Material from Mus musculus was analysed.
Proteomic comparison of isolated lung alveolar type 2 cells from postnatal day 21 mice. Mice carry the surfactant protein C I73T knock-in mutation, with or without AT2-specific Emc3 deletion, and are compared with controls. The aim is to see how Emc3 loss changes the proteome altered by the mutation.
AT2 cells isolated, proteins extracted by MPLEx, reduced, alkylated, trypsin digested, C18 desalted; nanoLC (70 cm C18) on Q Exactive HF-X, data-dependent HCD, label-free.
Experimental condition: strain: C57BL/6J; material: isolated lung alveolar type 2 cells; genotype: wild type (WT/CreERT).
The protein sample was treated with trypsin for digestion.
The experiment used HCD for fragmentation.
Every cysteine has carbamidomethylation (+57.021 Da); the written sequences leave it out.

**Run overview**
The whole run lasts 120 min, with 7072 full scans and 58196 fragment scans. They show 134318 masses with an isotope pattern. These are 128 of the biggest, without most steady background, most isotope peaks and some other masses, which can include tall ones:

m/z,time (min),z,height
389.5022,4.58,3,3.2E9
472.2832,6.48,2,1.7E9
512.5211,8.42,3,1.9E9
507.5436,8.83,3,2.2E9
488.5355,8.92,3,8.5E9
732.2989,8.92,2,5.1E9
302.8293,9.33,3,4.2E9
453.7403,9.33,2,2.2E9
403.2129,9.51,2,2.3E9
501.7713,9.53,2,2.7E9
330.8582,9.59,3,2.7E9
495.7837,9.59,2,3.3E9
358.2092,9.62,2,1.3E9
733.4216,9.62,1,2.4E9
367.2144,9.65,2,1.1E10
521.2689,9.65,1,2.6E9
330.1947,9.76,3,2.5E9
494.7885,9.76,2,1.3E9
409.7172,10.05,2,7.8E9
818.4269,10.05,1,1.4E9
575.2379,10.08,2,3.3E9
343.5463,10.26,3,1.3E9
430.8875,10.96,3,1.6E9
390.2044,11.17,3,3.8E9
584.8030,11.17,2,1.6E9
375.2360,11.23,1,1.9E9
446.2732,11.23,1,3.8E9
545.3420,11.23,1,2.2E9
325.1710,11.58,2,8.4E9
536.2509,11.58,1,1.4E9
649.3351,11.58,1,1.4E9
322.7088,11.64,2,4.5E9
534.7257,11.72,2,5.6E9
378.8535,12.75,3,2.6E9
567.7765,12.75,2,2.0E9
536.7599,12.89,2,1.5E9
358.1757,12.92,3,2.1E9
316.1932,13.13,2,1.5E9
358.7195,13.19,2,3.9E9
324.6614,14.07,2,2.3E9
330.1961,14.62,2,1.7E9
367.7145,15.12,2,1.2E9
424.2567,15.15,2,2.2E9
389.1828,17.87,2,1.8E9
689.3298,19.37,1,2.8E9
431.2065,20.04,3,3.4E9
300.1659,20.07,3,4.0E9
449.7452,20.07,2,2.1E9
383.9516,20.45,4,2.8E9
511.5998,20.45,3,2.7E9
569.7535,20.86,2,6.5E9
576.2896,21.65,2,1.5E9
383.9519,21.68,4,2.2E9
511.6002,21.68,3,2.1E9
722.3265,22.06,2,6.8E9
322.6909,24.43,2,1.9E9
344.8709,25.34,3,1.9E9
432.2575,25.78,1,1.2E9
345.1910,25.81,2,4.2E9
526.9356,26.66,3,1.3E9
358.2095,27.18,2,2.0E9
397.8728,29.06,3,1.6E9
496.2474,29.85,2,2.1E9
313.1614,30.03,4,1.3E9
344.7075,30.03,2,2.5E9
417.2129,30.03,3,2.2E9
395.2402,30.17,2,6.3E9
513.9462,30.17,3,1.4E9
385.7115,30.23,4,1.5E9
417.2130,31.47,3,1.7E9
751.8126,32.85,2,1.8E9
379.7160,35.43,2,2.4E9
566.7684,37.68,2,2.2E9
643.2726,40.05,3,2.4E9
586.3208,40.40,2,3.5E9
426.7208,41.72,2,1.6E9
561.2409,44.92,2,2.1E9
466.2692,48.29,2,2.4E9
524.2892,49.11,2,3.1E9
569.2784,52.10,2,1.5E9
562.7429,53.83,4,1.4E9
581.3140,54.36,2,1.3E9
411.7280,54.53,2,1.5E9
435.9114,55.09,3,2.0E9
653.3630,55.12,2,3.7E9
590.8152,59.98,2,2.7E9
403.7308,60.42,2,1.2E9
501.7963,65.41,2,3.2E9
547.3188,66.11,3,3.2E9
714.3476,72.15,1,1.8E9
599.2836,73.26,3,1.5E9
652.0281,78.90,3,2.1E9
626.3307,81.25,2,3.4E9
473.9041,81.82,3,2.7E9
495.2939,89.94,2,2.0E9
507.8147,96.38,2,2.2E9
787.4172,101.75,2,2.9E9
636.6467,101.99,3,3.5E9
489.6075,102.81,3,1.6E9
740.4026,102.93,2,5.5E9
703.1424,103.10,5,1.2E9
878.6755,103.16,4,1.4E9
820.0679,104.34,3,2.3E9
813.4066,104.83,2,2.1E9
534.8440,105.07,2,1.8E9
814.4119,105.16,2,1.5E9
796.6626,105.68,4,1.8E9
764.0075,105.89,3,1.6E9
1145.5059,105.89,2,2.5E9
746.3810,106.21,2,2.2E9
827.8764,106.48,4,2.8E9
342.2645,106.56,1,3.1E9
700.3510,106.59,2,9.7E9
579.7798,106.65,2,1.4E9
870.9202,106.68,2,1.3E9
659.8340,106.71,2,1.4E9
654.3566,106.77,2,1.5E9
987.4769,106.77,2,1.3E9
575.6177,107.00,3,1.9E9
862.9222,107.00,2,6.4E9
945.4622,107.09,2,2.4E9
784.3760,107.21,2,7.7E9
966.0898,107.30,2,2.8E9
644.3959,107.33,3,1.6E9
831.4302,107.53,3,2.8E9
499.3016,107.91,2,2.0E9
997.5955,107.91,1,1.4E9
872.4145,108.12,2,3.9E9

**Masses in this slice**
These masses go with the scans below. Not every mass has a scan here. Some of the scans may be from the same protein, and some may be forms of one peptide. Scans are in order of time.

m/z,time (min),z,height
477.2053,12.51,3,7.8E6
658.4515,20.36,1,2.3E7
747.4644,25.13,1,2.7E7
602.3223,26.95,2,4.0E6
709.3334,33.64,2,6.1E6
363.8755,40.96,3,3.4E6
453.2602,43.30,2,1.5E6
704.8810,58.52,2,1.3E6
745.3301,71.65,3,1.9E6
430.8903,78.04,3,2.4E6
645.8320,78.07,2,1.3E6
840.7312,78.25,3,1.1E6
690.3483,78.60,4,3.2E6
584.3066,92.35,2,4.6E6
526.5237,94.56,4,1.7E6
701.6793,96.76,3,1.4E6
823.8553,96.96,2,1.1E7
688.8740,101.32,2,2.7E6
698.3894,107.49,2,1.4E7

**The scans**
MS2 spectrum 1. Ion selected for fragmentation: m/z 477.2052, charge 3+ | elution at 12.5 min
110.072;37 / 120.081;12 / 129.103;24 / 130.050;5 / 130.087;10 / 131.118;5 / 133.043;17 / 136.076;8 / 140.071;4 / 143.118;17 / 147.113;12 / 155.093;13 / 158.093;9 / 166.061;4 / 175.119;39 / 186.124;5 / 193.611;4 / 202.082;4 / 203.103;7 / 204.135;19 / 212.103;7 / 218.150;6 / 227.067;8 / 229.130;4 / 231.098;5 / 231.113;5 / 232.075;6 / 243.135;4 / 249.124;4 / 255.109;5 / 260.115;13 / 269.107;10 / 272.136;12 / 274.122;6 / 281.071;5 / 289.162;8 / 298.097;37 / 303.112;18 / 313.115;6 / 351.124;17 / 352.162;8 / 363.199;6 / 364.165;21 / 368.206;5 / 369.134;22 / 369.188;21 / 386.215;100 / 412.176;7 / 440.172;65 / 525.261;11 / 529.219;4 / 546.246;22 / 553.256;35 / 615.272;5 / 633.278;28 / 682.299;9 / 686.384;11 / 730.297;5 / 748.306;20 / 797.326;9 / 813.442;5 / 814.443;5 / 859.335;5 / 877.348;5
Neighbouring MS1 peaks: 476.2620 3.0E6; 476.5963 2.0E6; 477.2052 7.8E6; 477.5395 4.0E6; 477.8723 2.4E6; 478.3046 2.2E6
Peak assignments:
| m/z | ion |
|---|---|
| 386.215 | y3 |
| 440.172 | b4 |
| 175.119 | y1 |
| 110.072 | imm. H |
| 298.097 | b2 |
| 553.256 | b5 |
| 633.278 | y5 |
| 546.246 | y4 |
| 369.134 | b3 |
| 369.188 | y3-17 |
| 748.306 | y6 |
| 303.112 | internal CAA |
| 351.124 | b3-18 |
| 133.043 | imm. C(cam) |
| 272.136 | y2-17 |
| 525.261 | a5 |
| 682.299 | b6 |
| 797.326 | b7 |
| 158.093 | y1-17 |
| 289.162 | y2 |
| 412.176 | a4 |
| 212.103 | internal PN |
| 232.075 | internal CA |
| 859.335 | y7-18 |
| 877.348 | y7 |
| 368.206 | y3-18 |
| 730.297 | y6-18 |
| 615.272 | y5-18 |
| 243.135 | internal LE |
| 529.219 | y4-17 |
| 193.611 | y3^2+ |
Likeliest peptide: HCAALEDSCPNR
Probability correct: 0.99
Could also be: none found
Source protein: Mucin-4 (Muc4, Q8JZM8)

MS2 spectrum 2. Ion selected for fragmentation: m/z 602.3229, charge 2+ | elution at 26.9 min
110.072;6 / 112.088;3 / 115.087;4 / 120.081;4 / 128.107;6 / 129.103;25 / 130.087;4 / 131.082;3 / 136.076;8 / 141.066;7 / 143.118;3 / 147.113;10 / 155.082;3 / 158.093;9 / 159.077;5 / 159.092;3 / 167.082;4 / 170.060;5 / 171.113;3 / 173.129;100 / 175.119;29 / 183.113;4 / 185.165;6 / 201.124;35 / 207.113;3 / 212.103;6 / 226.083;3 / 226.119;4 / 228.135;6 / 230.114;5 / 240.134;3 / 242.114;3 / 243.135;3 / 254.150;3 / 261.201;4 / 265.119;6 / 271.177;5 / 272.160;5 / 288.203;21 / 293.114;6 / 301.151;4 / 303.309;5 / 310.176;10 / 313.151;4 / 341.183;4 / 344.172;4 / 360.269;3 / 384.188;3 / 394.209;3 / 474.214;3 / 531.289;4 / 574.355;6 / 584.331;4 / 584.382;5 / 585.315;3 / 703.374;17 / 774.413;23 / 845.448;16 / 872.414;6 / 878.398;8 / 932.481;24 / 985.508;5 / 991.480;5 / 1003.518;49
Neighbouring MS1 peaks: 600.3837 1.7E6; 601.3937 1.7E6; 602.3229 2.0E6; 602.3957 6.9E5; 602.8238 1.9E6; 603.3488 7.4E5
Peak assignments:
| m/z | ion |
|---|---|
| 173.129 | a2 |
| 1003.518 | y10 |
| 201.124 | b2 |
| 175.119 | y1 |
| 932.481 | y9 |
| 774.413 | y7 |
| 288.203 | y2 |
| 703.374 | y6 |
| 845.448 | y8 |
| 158.093 | y1-17 |
| 141.066 | internal AS-18 |
| 212.103 | internal ASA-18 |
| 230.114 | internal ASA |
| 271.177 | y2-17 |
| 159.077 | internal AS |
| 985.508 | y10-18 |
| 272.160 | b3 |
| 531.289 | y4 |
| 341.183 | b4-18 |
| 183.113 | b2-18 |
| 301.151 | internal ASAA |
| 112.088 | imm. R-17 |
| 243.135 | internal EI |
| 171.113 | internal VA |
| 143.118 | internal VA-28 |
| 254.150 | b3-18 |
| 131.082 | internal AS-28 |
Likeliest peptide: TVASAATANEIR
Probability correct: 0.99
Could also be: none found
Source protein: RalBP1-associated Eps domain-containing protein 1 (Reps1, O54916)

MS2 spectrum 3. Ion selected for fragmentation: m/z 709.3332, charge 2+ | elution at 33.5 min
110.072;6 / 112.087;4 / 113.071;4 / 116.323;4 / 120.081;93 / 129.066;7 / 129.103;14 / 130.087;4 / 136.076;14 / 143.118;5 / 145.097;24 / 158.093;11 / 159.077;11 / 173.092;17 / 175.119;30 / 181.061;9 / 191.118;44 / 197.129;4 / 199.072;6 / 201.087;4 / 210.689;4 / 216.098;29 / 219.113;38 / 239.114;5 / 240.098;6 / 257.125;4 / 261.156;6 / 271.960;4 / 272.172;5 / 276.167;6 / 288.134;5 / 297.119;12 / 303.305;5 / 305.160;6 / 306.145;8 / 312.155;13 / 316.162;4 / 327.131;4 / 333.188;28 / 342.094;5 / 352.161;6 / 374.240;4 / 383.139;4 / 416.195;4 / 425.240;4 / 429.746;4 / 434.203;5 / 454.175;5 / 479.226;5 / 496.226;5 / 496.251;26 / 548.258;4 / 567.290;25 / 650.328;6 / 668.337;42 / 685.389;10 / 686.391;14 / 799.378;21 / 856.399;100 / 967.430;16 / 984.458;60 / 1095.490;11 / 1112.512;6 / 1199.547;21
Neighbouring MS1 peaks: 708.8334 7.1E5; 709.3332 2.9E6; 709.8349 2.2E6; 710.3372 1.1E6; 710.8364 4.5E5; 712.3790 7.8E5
Peak assignments:
| m/z | ion |
|---|---|
| 856.399 | y8 |
| 120.081 | imm. F |
| 984.458 | y9 |
| 191.118 | a2 |
| 668.337 | y6 |
| 219.113 | b2 |
| 175.119 | y1 |
| 216.098 | internal SQ |
| 333.188 | y3 |
| 496.251 | y4 |
| 567.290 | y5 |
| 145.097 | internal TA-28 |
| 799.378 | y7 |
| 1199.547 | y11 |
| 173.092 | internal TA |
| 967.430 | y9-17 |
| 136.076 | imm. Y |
| 1095.490 | y10-17 |
| 158.093 | y1-17 |
| 159.077 | internal AS |
| 306.145 | b3 |
| 650.328 | y6-18 |
| 1112.512 | y10 |
| 276.167 | y2 |
| 434.203 | b4 |
| 479.226 | y4-17 |
| 288.134 | b3-18 |
| 257.125 | internal QQ |
| 416.195 | b4-18 |
| 112.087 | imm. R-17 |
| 316.162 | y3-17 |
Likeliest peptide: FASQQGMTAYGTR
Probability correct: 0.99
Could also be: none found
Source protein: Calponin-1 (Cnn1, Q08091)

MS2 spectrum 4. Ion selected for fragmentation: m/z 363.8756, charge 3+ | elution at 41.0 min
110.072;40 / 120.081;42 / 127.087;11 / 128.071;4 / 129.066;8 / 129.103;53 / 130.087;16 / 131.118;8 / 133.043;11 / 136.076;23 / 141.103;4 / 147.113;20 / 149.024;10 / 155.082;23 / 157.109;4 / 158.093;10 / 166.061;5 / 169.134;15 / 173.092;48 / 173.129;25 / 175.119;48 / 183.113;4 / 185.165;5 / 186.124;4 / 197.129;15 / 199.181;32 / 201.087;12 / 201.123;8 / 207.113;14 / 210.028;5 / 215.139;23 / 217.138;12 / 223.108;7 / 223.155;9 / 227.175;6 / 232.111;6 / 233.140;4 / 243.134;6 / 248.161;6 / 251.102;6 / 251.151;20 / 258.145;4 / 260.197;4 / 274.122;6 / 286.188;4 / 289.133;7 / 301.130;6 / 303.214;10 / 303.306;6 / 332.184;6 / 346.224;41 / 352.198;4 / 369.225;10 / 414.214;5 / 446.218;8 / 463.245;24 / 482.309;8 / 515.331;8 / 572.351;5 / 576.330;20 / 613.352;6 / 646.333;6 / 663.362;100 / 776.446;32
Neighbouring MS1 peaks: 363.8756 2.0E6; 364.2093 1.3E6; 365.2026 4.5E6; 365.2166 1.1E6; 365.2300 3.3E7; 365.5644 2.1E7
Peak assignments:
| m/z | ion |
|---|---|
| 663.362 | y5 |
| 173.092 | a2 |
| 175.119 | y1 |
| 776.446 | y6 |
| 463.245 | y3 |
| 576.330 | y4 |
| 201.087 | b2 |
| 133.043 | imm. C(cam) |
| 158.093 | y1-17 |
| 303.214 | y2 |
| 446.218 | y3-17 |
| 332.184 | y5^2+ |
| 646.333 | y5-17 |
| 286.188 | y2-17 |
| 157.109 | y1-18 |
Likeliest peptide: AEIISLCKR
Probability correct: 0.99
Could also be: none found
Source protein: Serrate RNA effector molecule homolog (Srrt, Q99MR6)

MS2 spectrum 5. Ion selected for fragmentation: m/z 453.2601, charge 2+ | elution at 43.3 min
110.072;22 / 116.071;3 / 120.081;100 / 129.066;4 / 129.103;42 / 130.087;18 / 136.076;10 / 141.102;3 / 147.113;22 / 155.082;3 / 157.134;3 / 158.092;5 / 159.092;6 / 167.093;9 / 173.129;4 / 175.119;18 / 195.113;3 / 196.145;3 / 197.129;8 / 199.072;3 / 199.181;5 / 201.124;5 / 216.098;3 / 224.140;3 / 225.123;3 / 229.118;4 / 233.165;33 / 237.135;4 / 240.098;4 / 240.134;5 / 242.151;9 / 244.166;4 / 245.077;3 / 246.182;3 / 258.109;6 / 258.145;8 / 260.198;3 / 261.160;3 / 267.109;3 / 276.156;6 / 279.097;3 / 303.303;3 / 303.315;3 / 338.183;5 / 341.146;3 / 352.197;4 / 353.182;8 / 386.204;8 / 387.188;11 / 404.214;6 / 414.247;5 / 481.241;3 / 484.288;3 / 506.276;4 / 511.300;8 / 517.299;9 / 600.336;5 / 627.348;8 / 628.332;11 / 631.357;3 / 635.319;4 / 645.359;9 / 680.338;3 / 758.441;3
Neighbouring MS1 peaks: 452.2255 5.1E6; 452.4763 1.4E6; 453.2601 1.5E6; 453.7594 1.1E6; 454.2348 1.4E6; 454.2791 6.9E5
Peak assignments:
| m/z | ion |
|---|---|
| 120.081 | imm. F |
| 129.103 | y1-18 |
| 233.165 | a2 |
| 147.113 | y1 |
| 130.087 | y1-17 |
| 387.188 | y3-17 |
| 628.332 | y5-17 |
| 645.359 | y5 |
| 242.151 | internal IQ |
| 517.299 | y4 |
| 258.145 | y2-18 |
| 386.204 | y3-18 |
| 627.348 | y5-18 |
| 258.109 | internal QE |
| 404.214 | y3 |
| 276.156 | y2 |
| 240.098 | internal QE-18 |
| 758.441 | y6 |
| 484.288 | b4-18 |
| 261.160 | b2 |
Likeliest peptide: FIQLQEK
Probability correct: 0.99
Could also be: none found
Source protein: Cytochrome P450 2B19 (Cyp2b19, O55071) (or a close relative)

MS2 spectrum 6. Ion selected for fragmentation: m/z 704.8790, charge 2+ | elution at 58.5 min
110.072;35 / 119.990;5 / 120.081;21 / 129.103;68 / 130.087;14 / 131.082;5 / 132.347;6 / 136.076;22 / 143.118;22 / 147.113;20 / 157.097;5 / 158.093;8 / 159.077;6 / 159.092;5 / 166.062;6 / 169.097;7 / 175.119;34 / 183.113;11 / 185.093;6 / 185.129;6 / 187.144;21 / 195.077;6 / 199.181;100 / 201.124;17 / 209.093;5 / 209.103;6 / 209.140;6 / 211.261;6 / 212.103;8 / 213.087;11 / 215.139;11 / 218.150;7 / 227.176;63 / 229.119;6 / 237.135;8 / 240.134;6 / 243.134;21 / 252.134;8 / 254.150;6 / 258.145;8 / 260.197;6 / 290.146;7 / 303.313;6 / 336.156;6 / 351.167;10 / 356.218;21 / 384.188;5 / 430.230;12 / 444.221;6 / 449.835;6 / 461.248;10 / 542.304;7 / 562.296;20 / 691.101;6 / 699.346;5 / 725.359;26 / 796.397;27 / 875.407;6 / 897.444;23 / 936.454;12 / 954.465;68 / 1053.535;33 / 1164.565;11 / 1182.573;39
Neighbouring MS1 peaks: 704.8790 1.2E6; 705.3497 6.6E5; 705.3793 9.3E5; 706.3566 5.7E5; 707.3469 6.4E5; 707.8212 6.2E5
Peak assignments:
| m/z | ion |
|---|---|
| 199.181 | a2 |
| 954.465 | y9 |
| 129.103 | internal VG-28 |
| 227.176 | b2 |
| 1182.573 | y11 |
| 175.119 | y1 |
| 1053.535 | y10 |
| 796.397 | y7 |
| 725.359 | y6 |
| 897.444 | y8 |
| 136.076 | imm. Y |
| 356.218 | b3 |
| 243.134 | internal LE |
| 562.296 | y5 |
| 201.124 | internal EV-28 |
| 936.454 | y9-18 |
| 215.139 | internal LE-28 |
| 1164.565 | y11-18 |
| 461.248 | y4 |
| 258.145 | internal VGT |
| 158.093 | y1-17 |
| 159.077 | internal GT |
| 444.221 | y4-17 |
| 336.156 | internal TAY |
| 229.119 | internal EV |
| 240.134 | internal VGT-18 |
| 157.097 | internal VG |
| 131.082 | internal GT-28 |
Likeliest peptide: LLEVGTAYTQGTR
Probability correct: 0.99
Could also be: none found
Source protein: GAS2-like protein 2 (Gas2l2, Q5SSG4)

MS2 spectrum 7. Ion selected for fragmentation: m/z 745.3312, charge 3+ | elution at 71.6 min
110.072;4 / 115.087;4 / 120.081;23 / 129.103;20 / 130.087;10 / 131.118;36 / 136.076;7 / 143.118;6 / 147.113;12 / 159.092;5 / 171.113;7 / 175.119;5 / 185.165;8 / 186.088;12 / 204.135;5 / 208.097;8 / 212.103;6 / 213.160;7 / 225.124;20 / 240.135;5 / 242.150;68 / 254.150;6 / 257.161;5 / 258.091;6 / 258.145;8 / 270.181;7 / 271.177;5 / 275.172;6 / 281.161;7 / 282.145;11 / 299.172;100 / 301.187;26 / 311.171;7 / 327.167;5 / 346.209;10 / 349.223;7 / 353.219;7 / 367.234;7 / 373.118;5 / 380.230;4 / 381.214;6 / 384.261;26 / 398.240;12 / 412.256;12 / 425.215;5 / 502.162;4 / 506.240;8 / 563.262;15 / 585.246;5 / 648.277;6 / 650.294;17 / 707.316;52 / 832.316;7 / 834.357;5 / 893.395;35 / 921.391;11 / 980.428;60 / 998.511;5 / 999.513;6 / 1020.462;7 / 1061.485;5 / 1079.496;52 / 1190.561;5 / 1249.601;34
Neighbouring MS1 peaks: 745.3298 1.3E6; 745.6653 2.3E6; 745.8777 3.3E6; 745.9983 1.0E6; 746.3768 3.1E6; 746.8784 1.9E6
Peak assignments:
| m/z | ion |
|---|---|
| 301.187 | y3 |
| 120.081 | imm. F |
| 129.103 | y1-18 |
| 147.113 | y1 |
| 130.087 | y1-17 |
| 832.316 | b7 |
| 999.513 | y9 iso1 |
| 998.511 | y9 |
| 204.135 | y2 |
Likeliest peptide: SKDPCDEPCFPNVNCIPGK
Probability correct: 0.90
Could also be: none found
Source protein: Mucin-4 (Muc4, Q8JZM8)
Probably co-isolated: LQGIVSWGSGCAQK (2+), giving b2 242.150, y2 275.172, b3 299.172, y3 346.209, b4 412.256, y4 506.240, y5 563.262, y6 650.294, y7 707.316, y8 893.395, y9 980.428, y10 1079.496, y12 1249.601

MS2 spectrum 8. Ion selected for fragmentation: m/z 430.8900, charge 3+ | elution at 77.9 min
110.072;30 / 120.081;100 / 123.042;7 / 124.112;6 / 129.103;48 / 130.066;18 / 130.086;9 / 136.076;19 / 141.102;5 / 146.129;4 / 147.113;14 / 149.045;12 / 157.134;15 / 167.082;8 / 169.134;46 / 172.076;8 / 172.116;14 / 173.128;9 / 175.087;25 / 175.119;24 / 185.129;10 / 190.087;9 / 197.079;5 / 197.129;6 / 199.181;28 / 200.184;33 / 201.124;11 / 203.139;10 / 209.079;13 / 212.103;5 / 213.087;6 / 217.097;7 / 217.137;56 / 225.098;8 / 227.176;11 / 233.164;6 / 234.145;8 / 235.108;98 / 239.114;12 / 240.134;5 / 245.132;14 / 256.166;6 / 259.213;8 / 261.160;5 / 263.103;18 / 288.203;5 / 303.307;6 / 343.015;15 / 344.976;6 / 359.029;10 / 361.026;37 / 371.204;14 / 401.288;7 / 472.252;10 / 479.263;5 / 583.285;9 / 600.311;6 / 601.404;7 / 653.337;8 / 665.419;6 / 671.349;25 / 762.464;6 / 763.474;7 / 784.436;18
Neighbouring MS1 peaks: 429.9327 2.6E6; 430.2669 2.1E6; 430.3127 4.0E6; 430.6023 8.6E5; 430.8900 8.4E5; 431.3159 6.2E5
Peak assignments:
| m/z | ion |
|---|---|
| 120.081 | imm. F |
| 235.108 | a2 |
| 129.103 | y1-18 |
| 110.072 | imm. H |
| 671.349 | y6 |
| 784.436 | y7 |
| 263.103 | b2 |
| 147.113 | y1 |
| 371.204 | y3 |
| 472.252 | y4 |
| 583.285 | y5-17 |
| 130.086 | y1-17 |
| 653.337 | y6-18 |
| 234.145 | y2 |
| 600.311 | y5 |
Likeliest peptide: DFLMLAQTHSK
Probability correct: 0.99
Could also be: none found
Source protein: Oxysterol-binding protein 1 (Osbp, Q3B7Z2)

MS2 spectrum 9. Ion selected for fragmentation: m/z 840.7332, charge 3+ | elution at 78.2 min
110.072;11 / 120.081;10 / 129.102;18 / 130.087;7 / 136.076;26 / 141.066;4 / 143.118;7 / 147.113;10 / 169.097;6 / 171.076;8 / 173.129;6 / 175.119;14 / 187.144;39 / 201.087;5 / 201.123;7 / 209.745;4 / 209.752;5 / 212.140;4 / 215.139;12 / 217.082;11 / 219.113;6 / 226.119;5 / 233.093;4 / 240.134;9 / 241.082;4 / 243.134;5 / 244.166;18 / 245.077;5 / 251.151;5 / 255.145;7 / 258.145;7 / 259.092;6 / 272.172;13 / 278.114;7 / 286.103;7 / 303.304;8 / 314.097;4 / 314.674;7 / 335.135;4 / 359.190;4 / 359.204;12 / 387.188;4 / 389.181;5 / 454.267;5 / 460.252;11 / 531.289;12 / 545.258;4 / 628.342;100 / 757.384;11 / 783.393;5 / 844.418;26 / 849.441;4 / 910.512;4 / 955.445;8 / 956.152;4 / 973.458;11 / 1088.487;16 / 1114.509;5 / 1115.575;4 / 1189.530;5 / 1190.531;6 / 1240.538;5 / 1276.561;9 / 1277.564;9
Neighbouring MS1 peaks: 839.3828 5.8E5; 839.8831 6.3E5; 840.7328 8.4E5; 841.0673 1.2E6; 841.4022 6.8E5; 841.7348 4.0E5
Peak assignments:
| m/z | ion |
|---|---|
| 628.342 | y6 |
| 187.144 | a2 |
| 844.418 | y8 |
| 244.166 | a3 |
| 1088.487 | y10 |
| 175.119 | y1 |
| 272.172 | y2 |
| 531.289 | y5 |
| 215.139 | b2 |
| 359.204 | y3 |
| 973.458 | y9 |
| 757.384 | y7 |
| 217.082 | internal TD |
| 460.252 | y4 |
| 240.134 | internal IGS-18 |
| 1276.561 | y12 |
| 1277.564 | y12 iso1 |
| 955.445 | y9-18 |
| 314.674 | y6^2+ |
| 255.145 | y2-17 |
| 258.145 | internal IGS |
| 201.123 | internal SL |
| 1190.531 | y11 iso1 |
| 173.129 | internal SL-28 |
| 169.097 | internal PA |
| 783.393 | b8-18 |
| 454.267 | b5-18 |
| 1189.530 | y11 |
| 201.087 | internal EA |
| 245.077 | internal DE |
| 243.134 | internal LE |
| 359.190 | b4 |
| 387.188 | internal GSLE |
Likeliest peptide: TIGSLEAEADSGLSTDESEPATSPR
Probability correct: 0.90
Could also be: none found
Source protein: Specifically androgen-regulated gene protein (Sarg, Q8BI29)

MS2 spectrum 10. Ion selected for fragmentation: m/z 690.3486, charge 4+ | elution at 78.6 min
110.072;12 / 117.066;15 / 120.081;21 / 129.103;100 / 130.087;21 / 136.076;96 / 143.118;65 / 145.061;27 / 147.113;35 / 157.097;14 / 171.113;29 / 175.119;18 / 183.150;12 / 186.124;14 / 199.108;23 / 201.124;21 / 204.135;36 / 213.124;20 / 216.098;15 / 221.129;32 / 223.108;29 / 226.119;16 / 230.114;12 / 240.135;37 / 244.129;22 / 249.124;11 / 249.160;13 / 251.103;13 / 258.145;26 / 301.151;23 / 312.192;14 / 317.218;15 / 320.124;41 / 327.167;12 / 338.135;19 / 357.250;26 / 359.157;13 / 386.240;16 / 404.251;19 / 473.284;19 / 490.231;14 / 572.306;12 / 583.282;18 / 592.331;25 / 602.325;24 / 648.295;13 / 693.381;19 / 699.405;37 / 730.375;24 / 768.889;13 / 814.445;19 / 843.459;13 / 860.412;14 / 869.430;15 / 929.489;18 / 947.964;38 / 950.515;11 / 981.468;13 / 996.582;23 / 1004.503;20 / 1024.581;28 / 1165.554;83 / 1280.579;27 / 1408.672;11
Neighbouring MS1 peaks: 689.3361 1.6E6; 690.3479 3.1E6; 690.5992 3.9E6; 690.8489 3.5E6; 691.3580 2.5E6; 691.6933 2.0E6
Peak assignments:
| m/z | ion |
|---|---|
| 129.103 | y1-18 |
| 136.076 | imm. Y |
| 1165.554 | y11 |
| 143.118 | internal GL-28 |
| 320.124 | internal SSY-18 |
| 947.964 | y18^2+ |
| 240.135 | internal EK-18 |
| 204.135 | y2 |
| 147.113 | y1 |
| 223.108 | internal SY-28 |
| 171.113 | internal GL |
| 145.061 | b2 |
| 1280.579 | y12 |
| 258.145 | internal EK |
| 592.331 | y6 |
| 301.151 | b4 |
| 244.129 | b3 |
| 130.087 | y1-17 |
| 201.124 | internal LS |
| 1004.503 | y19^2+ |
| 338.135 | internal SSY |
| 693.381 | y7 |
| 404.251 | y4 |
| 583.282 | y11^2+ |
| 226.119 | b3-18 |
| 386.240 | y4-18 |
| 117.066 | a2 |
| 317.218 | y3 |
| 157.097 | internal GV |
| 860.412 | y16-17^2+ |
| 186.124 | y2-18 |
| 251.103 | internal SY |
| 768.889 | y14^2+ |
| 981.468 | y9 |
| 359.157 | internal SAAE |
| 230.114 | internal QT |
| 1408.672 | y13 |
Likeliest peptide: SGVGLSSYLSAAEKKDPSCQTSTSLGK
Probability correct: 0.99
Could also be: none found
Source protein: Specifically androgen-regulated gene protein (Sarg, Q8BI29)

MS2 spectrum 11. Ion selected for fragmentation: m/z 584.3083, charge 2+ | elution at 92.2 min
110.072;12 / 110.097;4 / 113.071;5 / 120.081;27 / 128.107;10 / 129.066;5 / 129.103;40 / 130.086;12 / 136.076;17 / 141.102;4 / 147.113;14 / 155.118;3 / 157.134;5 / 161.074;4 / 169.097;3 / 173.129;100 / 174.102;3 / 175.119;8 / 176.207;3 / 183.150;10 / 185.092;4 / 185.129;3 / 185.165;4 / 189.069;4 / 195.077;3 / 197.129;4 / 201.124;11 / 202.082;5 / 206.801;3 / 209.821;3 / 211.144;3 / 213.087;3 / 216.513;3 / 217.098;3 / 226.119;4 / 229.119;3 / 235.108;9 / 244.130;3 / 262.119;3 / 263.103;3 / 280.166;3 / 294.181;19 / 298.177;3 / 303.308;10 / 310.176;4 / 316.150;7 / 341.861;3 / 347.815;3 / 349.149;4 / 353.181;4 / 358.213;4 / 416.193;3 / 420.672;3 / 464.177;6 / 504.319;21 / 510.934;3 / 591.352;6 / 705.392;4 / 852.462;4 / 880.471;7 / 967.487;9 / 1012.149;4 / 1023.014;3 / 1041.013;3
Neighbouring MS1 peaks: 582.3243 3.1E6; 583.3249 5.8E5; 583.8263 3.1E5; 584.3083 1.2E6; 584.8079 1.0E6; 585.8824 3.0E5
Peak assignments:
| m/z | ion |
|---|---|
| 173.129 | a2 |
| 129.103 | y1-18 |
| 120.081 | imm. F |
| 504.319 | y4 |
| 294.181 | y2 |
| 147.113 | y1 |
| 130.086 | y1-17 |
| 201.124 | b2 |
| 183.150 | internal PI-28 |
| 967.487 | y8 |
| 235.108 | internal DF-28 |
| 316.150 | b3 |
| 464.177 | internal DFNS |
| 591.352 | y5 |
| 202.082 | internal NS |
| 852.462 | y7 |
| 185.092 | internal SP |
| 705.392 | y6 |
| 358.213 | internal PIF |
| 349.149 | internal FNS |
| 263.103 | internal DF |
| 298.177 | internal SPI |
| 280.166 | internal SPI-18 |
| 211.144 | internal PI |
| 262.119 | internal FN |
Likeliest peptide: TVDFNSPIFK
Probability correct: 0.99
Could also be: none found
Source protein: Mucin-4 (Muc4, Q8JZM8)

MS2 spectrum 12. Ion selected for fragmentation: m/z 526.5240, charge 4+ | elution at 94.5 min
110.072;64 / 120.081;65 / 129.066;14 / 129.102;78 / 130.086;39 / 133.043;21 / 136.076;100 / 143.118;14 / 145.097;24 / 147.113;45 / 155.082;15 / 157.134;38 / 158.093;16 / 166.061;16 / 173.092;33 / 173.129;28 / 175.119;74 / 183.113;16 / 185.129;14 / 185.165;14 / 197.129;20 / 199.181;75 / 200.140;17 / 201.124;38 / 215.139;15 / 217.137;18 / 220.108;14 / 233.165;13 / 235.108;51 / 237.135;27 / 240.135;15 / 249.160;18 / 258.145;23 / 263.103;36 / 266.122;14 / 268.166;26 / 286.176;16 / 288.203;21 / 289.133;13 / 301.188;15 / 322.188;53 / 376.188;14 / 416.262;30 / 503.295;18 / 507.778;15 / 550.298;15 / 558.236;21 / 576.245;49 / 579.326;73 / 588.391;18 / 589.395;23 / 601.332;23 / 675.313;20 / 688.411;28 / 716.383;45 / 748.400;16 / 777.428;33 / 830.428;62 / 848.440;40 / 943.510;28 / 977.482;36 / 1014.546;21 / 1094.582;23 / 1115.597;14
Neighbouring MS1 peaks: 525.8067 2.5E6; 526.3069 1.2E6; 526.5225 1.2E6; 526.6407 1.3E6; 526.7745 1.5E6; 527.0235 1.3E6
Peak assignments:
| m/z | ion |
|---|---|
| 136.076 | imm. Y |
| 175.119 | y1 |
| 579.326 | y4 |
| 110.072 | imm. H |
| 830.428 | y6 |
| 576.245 | b5 |
| 716.383 | y5 |
| 848.440 | y15-18^2+ |
| 416.262 | y3 |
| 943.510 | y7 |
| 268.166 | internal ALT-18 |
| 558.236 | b5-18 |
| 133.043 | a1 |
| 288.203 | y2 |
| 1014.546 | y8 |
| 675.313 | b6 |
| 286.176 | internal ALT |
| 158.093 | y1-17 |
| 507.778 | y8^2+ |
| 1115.597 | y9 |
| 289.133 | b2 |
Likeliest peptide: CKTDAVEALTALNHYQIR
Probability correct: 0.99
Could also be: none found
Source protein: Heterogeneous nuclear ribonucleoprotein L-like (Hnrnpll, Q921F4)

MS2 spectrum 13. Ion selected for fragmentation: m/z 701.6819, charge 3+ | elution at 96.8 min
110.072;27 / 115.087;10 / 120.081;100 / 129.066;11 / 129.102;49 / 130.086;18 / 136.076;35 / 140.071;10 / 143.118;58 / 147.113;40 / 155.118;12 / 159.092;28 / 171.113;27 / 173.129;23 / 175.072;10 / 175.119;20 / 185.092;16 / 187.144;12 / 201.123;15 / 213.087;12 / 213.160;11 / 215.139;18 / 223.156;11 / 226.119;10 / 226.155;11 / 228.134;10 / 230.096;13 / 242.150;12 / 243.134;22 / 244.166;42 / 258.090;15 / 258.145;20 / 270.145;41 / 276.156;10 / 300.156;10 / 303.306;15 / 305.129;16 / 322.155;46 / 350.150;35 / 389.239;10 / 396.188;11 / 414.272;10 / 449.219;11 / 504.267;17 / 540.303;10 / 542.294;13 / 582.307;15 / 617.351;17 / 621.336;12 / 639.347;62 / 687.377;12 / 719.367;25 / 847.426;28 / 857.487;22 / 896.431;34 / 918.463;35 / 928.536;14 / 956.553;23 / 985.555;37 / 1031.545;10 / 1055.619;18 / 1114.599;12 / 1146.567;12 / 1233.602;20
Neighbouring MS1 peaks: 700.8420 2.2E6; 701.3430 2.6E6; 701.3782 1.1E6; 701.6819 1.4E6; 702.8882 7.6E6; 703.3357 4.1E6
Peak assignments:
| m/z | ion |
|---|---|
| 120.081 | imm. F |
| 639.347 | y6 |
| 129.102 | y1-18 |
| 244.166 | y2 |
| 147.113 | y1 |
| 896.431 | y8 |
| 130.086 | y1-17 |
| 542.294 | y5 |
| 621.336 | y6-18 |
| 226.155 | y2-18 |
| 396.188 | internal PPNS |
Likeliest peptide: IKEEDFLGQFPCPPNSPK
Probability correct: 0.90
Could also be: none found
Source protein: tRNA pseudouridine synthase Pus10 (Pus10, Q9D3U0)
Probably co-isolated: SSLEGPTILDIEK (2+), giving b2 175.072, y2 276.156, y3 389.239, y4 504.267, y5 617.351, y8 928.536, y9 985.555, y10 1114.599

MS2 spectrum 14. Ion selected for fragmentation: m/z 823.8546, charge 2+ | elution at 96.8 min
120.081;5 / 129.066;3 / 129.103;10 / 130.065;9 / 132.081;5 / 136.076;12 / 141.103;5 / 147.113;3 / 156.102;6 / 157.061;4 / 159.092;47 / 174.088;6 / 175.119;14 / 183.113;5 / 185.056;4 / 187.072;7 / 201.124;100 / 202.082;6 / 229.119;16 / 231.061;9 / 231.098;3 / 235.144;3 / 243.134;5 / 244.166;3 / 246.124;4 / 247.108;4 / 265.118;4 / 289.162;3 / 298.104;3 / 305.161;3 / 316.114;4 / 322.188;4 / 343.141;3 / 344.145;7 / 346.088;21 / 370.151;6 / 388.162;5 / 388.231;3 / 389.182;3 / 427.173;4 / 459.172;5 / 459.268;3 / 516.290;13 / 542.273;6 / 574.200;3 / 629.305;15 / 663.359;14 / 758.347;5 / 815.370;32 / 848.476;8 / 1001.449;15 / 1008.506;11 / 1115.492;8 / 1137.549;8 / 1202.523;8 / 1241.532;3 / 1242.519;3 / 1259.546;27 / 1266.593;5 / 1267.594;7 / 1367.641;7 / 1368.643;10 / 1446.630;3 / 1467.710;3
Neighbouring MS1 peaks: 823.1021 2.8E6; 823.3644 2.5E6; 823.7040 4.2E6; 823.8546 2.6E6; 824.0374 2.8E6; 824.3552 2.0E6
Peak assignments:
| m/z | ion |
|---|---|
| 159.092 | imm. W |
| 815.370 | y7 |
| 1259.546 | y11 |
| 1001.449 | y8 |
| 629.305 | y5 |
| 175.119 | y1 |
| 136.076 | imm. Y |
| 1202.523 | y10 |
| 1115.492 | y9 |
| 187.072 | internal GE |
| 174.088 | a2 |
| 202.082 | b2 |
| 542.273 | y4 |
| 370.151 | b3-18 |
| 758.347 | y6 |
| 388.162 | b3 |
| 120.081 | imm. F |
| 322.188 | y2 |
| 427.173 | b4-18 |
| 185.056 | b2-17 |
| 1242.519 | y11-17 |
| 305.161 | y2-17 |
| 1241.532 | y11-18 |
Likeliest peptide: NSWGSNWGESGYFR
Probability correct: 0.99
Could also be: none found
Source protein: Dipeptidyl peptidase 1 (Ctsc, P97821)
Probably co-isolated: DIDDDLEGEVTEECGKFGAVNR (3+), giving b2 229.119, y2 289.162, b3 344.145, y3 388.231, b4 459.172, y4 459.268, y5 516.290, b5 574.200, y6 663.359, y8 848.476, y9 1008.506, y10 1137.549, y11 1266.593, y12 1367.641

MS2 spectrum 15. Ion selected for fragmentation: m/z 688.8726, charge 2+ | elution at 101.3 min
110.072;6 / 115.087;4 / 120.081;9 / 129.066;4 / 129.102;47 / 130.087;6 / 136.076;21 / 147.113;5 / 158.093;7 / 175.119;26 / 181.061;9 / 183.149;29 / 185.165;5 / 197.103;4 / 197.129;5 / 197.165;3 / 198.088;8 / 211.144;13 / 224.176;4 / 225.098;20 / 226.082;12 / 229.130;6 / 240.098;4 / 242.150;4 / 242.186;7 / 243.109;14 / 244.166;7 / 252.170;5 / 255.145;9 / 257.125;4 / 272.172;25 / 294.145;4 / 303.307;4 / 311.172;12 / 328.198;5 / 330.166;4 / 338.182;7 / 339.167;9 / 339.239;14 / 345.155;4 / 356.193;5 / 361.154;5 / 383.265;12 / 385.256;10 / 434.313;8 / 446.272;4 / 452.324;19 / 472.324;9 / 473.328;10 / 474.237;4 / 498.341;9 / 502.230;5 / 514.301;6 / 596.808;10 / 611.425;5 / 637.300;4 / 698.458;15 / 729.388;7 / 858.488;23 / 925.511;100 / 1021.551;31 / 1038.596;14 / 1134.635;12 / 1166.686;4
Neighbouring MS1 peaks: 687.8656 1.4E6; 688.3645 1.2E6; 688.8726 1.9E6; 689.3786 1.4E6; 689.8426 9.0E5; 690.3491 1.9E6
Peak assignments:
| m/z | ion |
|---|---|
| 1021.551 | y8 |
| 175.119 | y1 |
| 272.172 | y2 |
| 858.488 | y7 |
| 136.076 | imm. Y |
| 225.098 | b2-18 |
| 698.458 | y6 |
| 243.109 | b2 |
| 1134.635 | y9 |
| 226.082 | b2-17 |
| 385.256 | y3 |
| 339.167 | b3-17 |
| 498.341 | y4 |
| 255.145 | y2-17 |
| 338.182 | b3-18 |
| 158.093 | y1-17 |
| 611.425 | y5 |
| 361.154 | internal CSL |
| 502.230 | b4-17 |
| 356.193 | b3 |
| 328.198 | a3 |
| 474.237 | internal CSLI |
Likeliest peptide: QNIYCSLIIPR
Probability correct: 0.99
Could also be: none found
Source protein: Coiled-coil domain-containing protein 127 (Ccdc127, Q3TC33)

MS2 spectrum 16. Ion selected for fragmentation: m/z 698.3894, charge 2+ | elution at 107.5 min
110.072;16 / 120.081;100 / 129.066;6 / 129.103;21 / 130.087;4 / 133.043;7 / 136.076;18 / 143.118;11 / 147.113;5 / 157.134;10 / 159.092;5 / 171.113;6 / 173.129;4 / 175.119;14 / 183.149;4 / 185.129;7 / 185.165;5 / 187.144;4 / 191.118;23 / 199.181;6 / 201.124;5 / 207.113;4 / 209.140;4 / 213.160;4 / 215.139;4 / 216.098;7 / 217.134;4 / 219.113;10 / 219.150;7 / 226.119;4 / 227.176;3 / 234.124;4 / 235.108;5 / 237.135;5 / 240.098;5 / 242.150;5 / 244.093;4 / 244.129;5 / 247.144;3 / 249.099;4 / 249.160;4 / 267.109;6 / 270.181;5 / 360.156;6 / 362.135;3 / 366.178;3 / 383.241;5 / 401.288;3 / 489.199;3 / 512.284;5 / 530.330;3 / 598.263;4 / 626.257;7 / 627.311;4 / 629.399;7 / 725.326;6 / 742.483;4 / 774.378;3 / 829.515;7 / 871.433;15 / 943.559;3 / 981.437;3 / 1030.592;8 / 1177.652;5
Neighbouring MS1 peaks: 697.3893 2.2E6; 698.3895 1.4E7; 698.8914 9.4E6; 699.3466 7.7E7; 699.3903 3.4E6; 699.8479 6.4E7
Peak assignments:
| m/z | ion |
|---|---|
| 120.081 | imm. F |
| 191.118 | a2 |
| 175.119 | y1 |
| 219.113 | b2 |
| 1030.592 | y9 |
| 829.515 | y7 |
| 629.399 | y5 |
| 1177.652 | y10 |
| 742.483 | y6 |
| 943.559 | y8 |
| 530.330 | y4 |
| 366.178 | b3 |
| 401.288 | y3 |
Likeliest peptide: AFFSNSLVELIR
Probability correct: 0.99
Could also be: none found
Source protein: Mucin-4 (Muc4, Q8JZM8)

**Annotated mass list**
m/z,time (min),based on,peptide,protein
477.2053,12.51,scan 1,HCAALEDSCPNR,Muc4
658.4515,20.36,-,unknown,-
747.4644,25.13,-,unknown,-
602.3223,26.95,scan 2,TVASAATANEIR,Reps1
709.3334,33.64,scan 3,FASQQGMTAYGTR,Cnn1
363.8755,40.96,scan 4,AEIISLCKR,Srrt
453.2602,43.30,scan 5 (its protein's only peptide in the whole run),FIQLQEK,Cyp2b19 (or a close relative) (rests on one peptide)
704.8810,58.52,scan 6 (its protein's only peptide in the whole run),LLEVGTAYTQGTR,Gas2l2 (rests on one peptide)
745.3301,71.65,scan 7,SKDPCDEPCFPNVNCIPGK,Muc4
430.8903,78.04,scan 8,DFLMLAQTHSK,Osbp
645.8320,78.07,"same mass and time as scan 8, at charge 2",DFLMLAQTHSK,Osbp
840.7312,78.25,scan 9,TIGSLEAEADSGLSTDESEPATSPR,Sarg
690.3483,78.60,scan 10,SGVGLSSYLSAAEKKDPSCQTSTSLGK,Sarg
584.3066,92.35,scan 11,TVDFNSPIFK,Muc4
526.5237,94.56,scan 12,CKTDAVEALTALNHYQIR,Hnrnpll
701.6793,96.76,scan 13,IKEEDFLGQFPCPPNSPK,Pus10
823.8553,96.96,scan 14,NSWGSNWGESGYFR,Ctsc
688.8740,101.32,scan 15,QNIYCSLIIPR,Ccdc127
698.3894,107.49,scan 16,AFFSNSLVELIR,Muc4

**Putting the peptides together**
- Scans 1, 7, 11 and 16: 4 peptides of Mucin-4 (Muc4, Q8JZM8). These scans cover residues 2395-2404, 3131-3149, 3164-3175 and 3261-3272 of its 3470 residues.
- Scans 9 and 10: 2 peptides of Specifically androgen-regulated gene protein (Sarg, Q8BI29). These scans cover residues 57-81 and 490-516 of its 606 residues.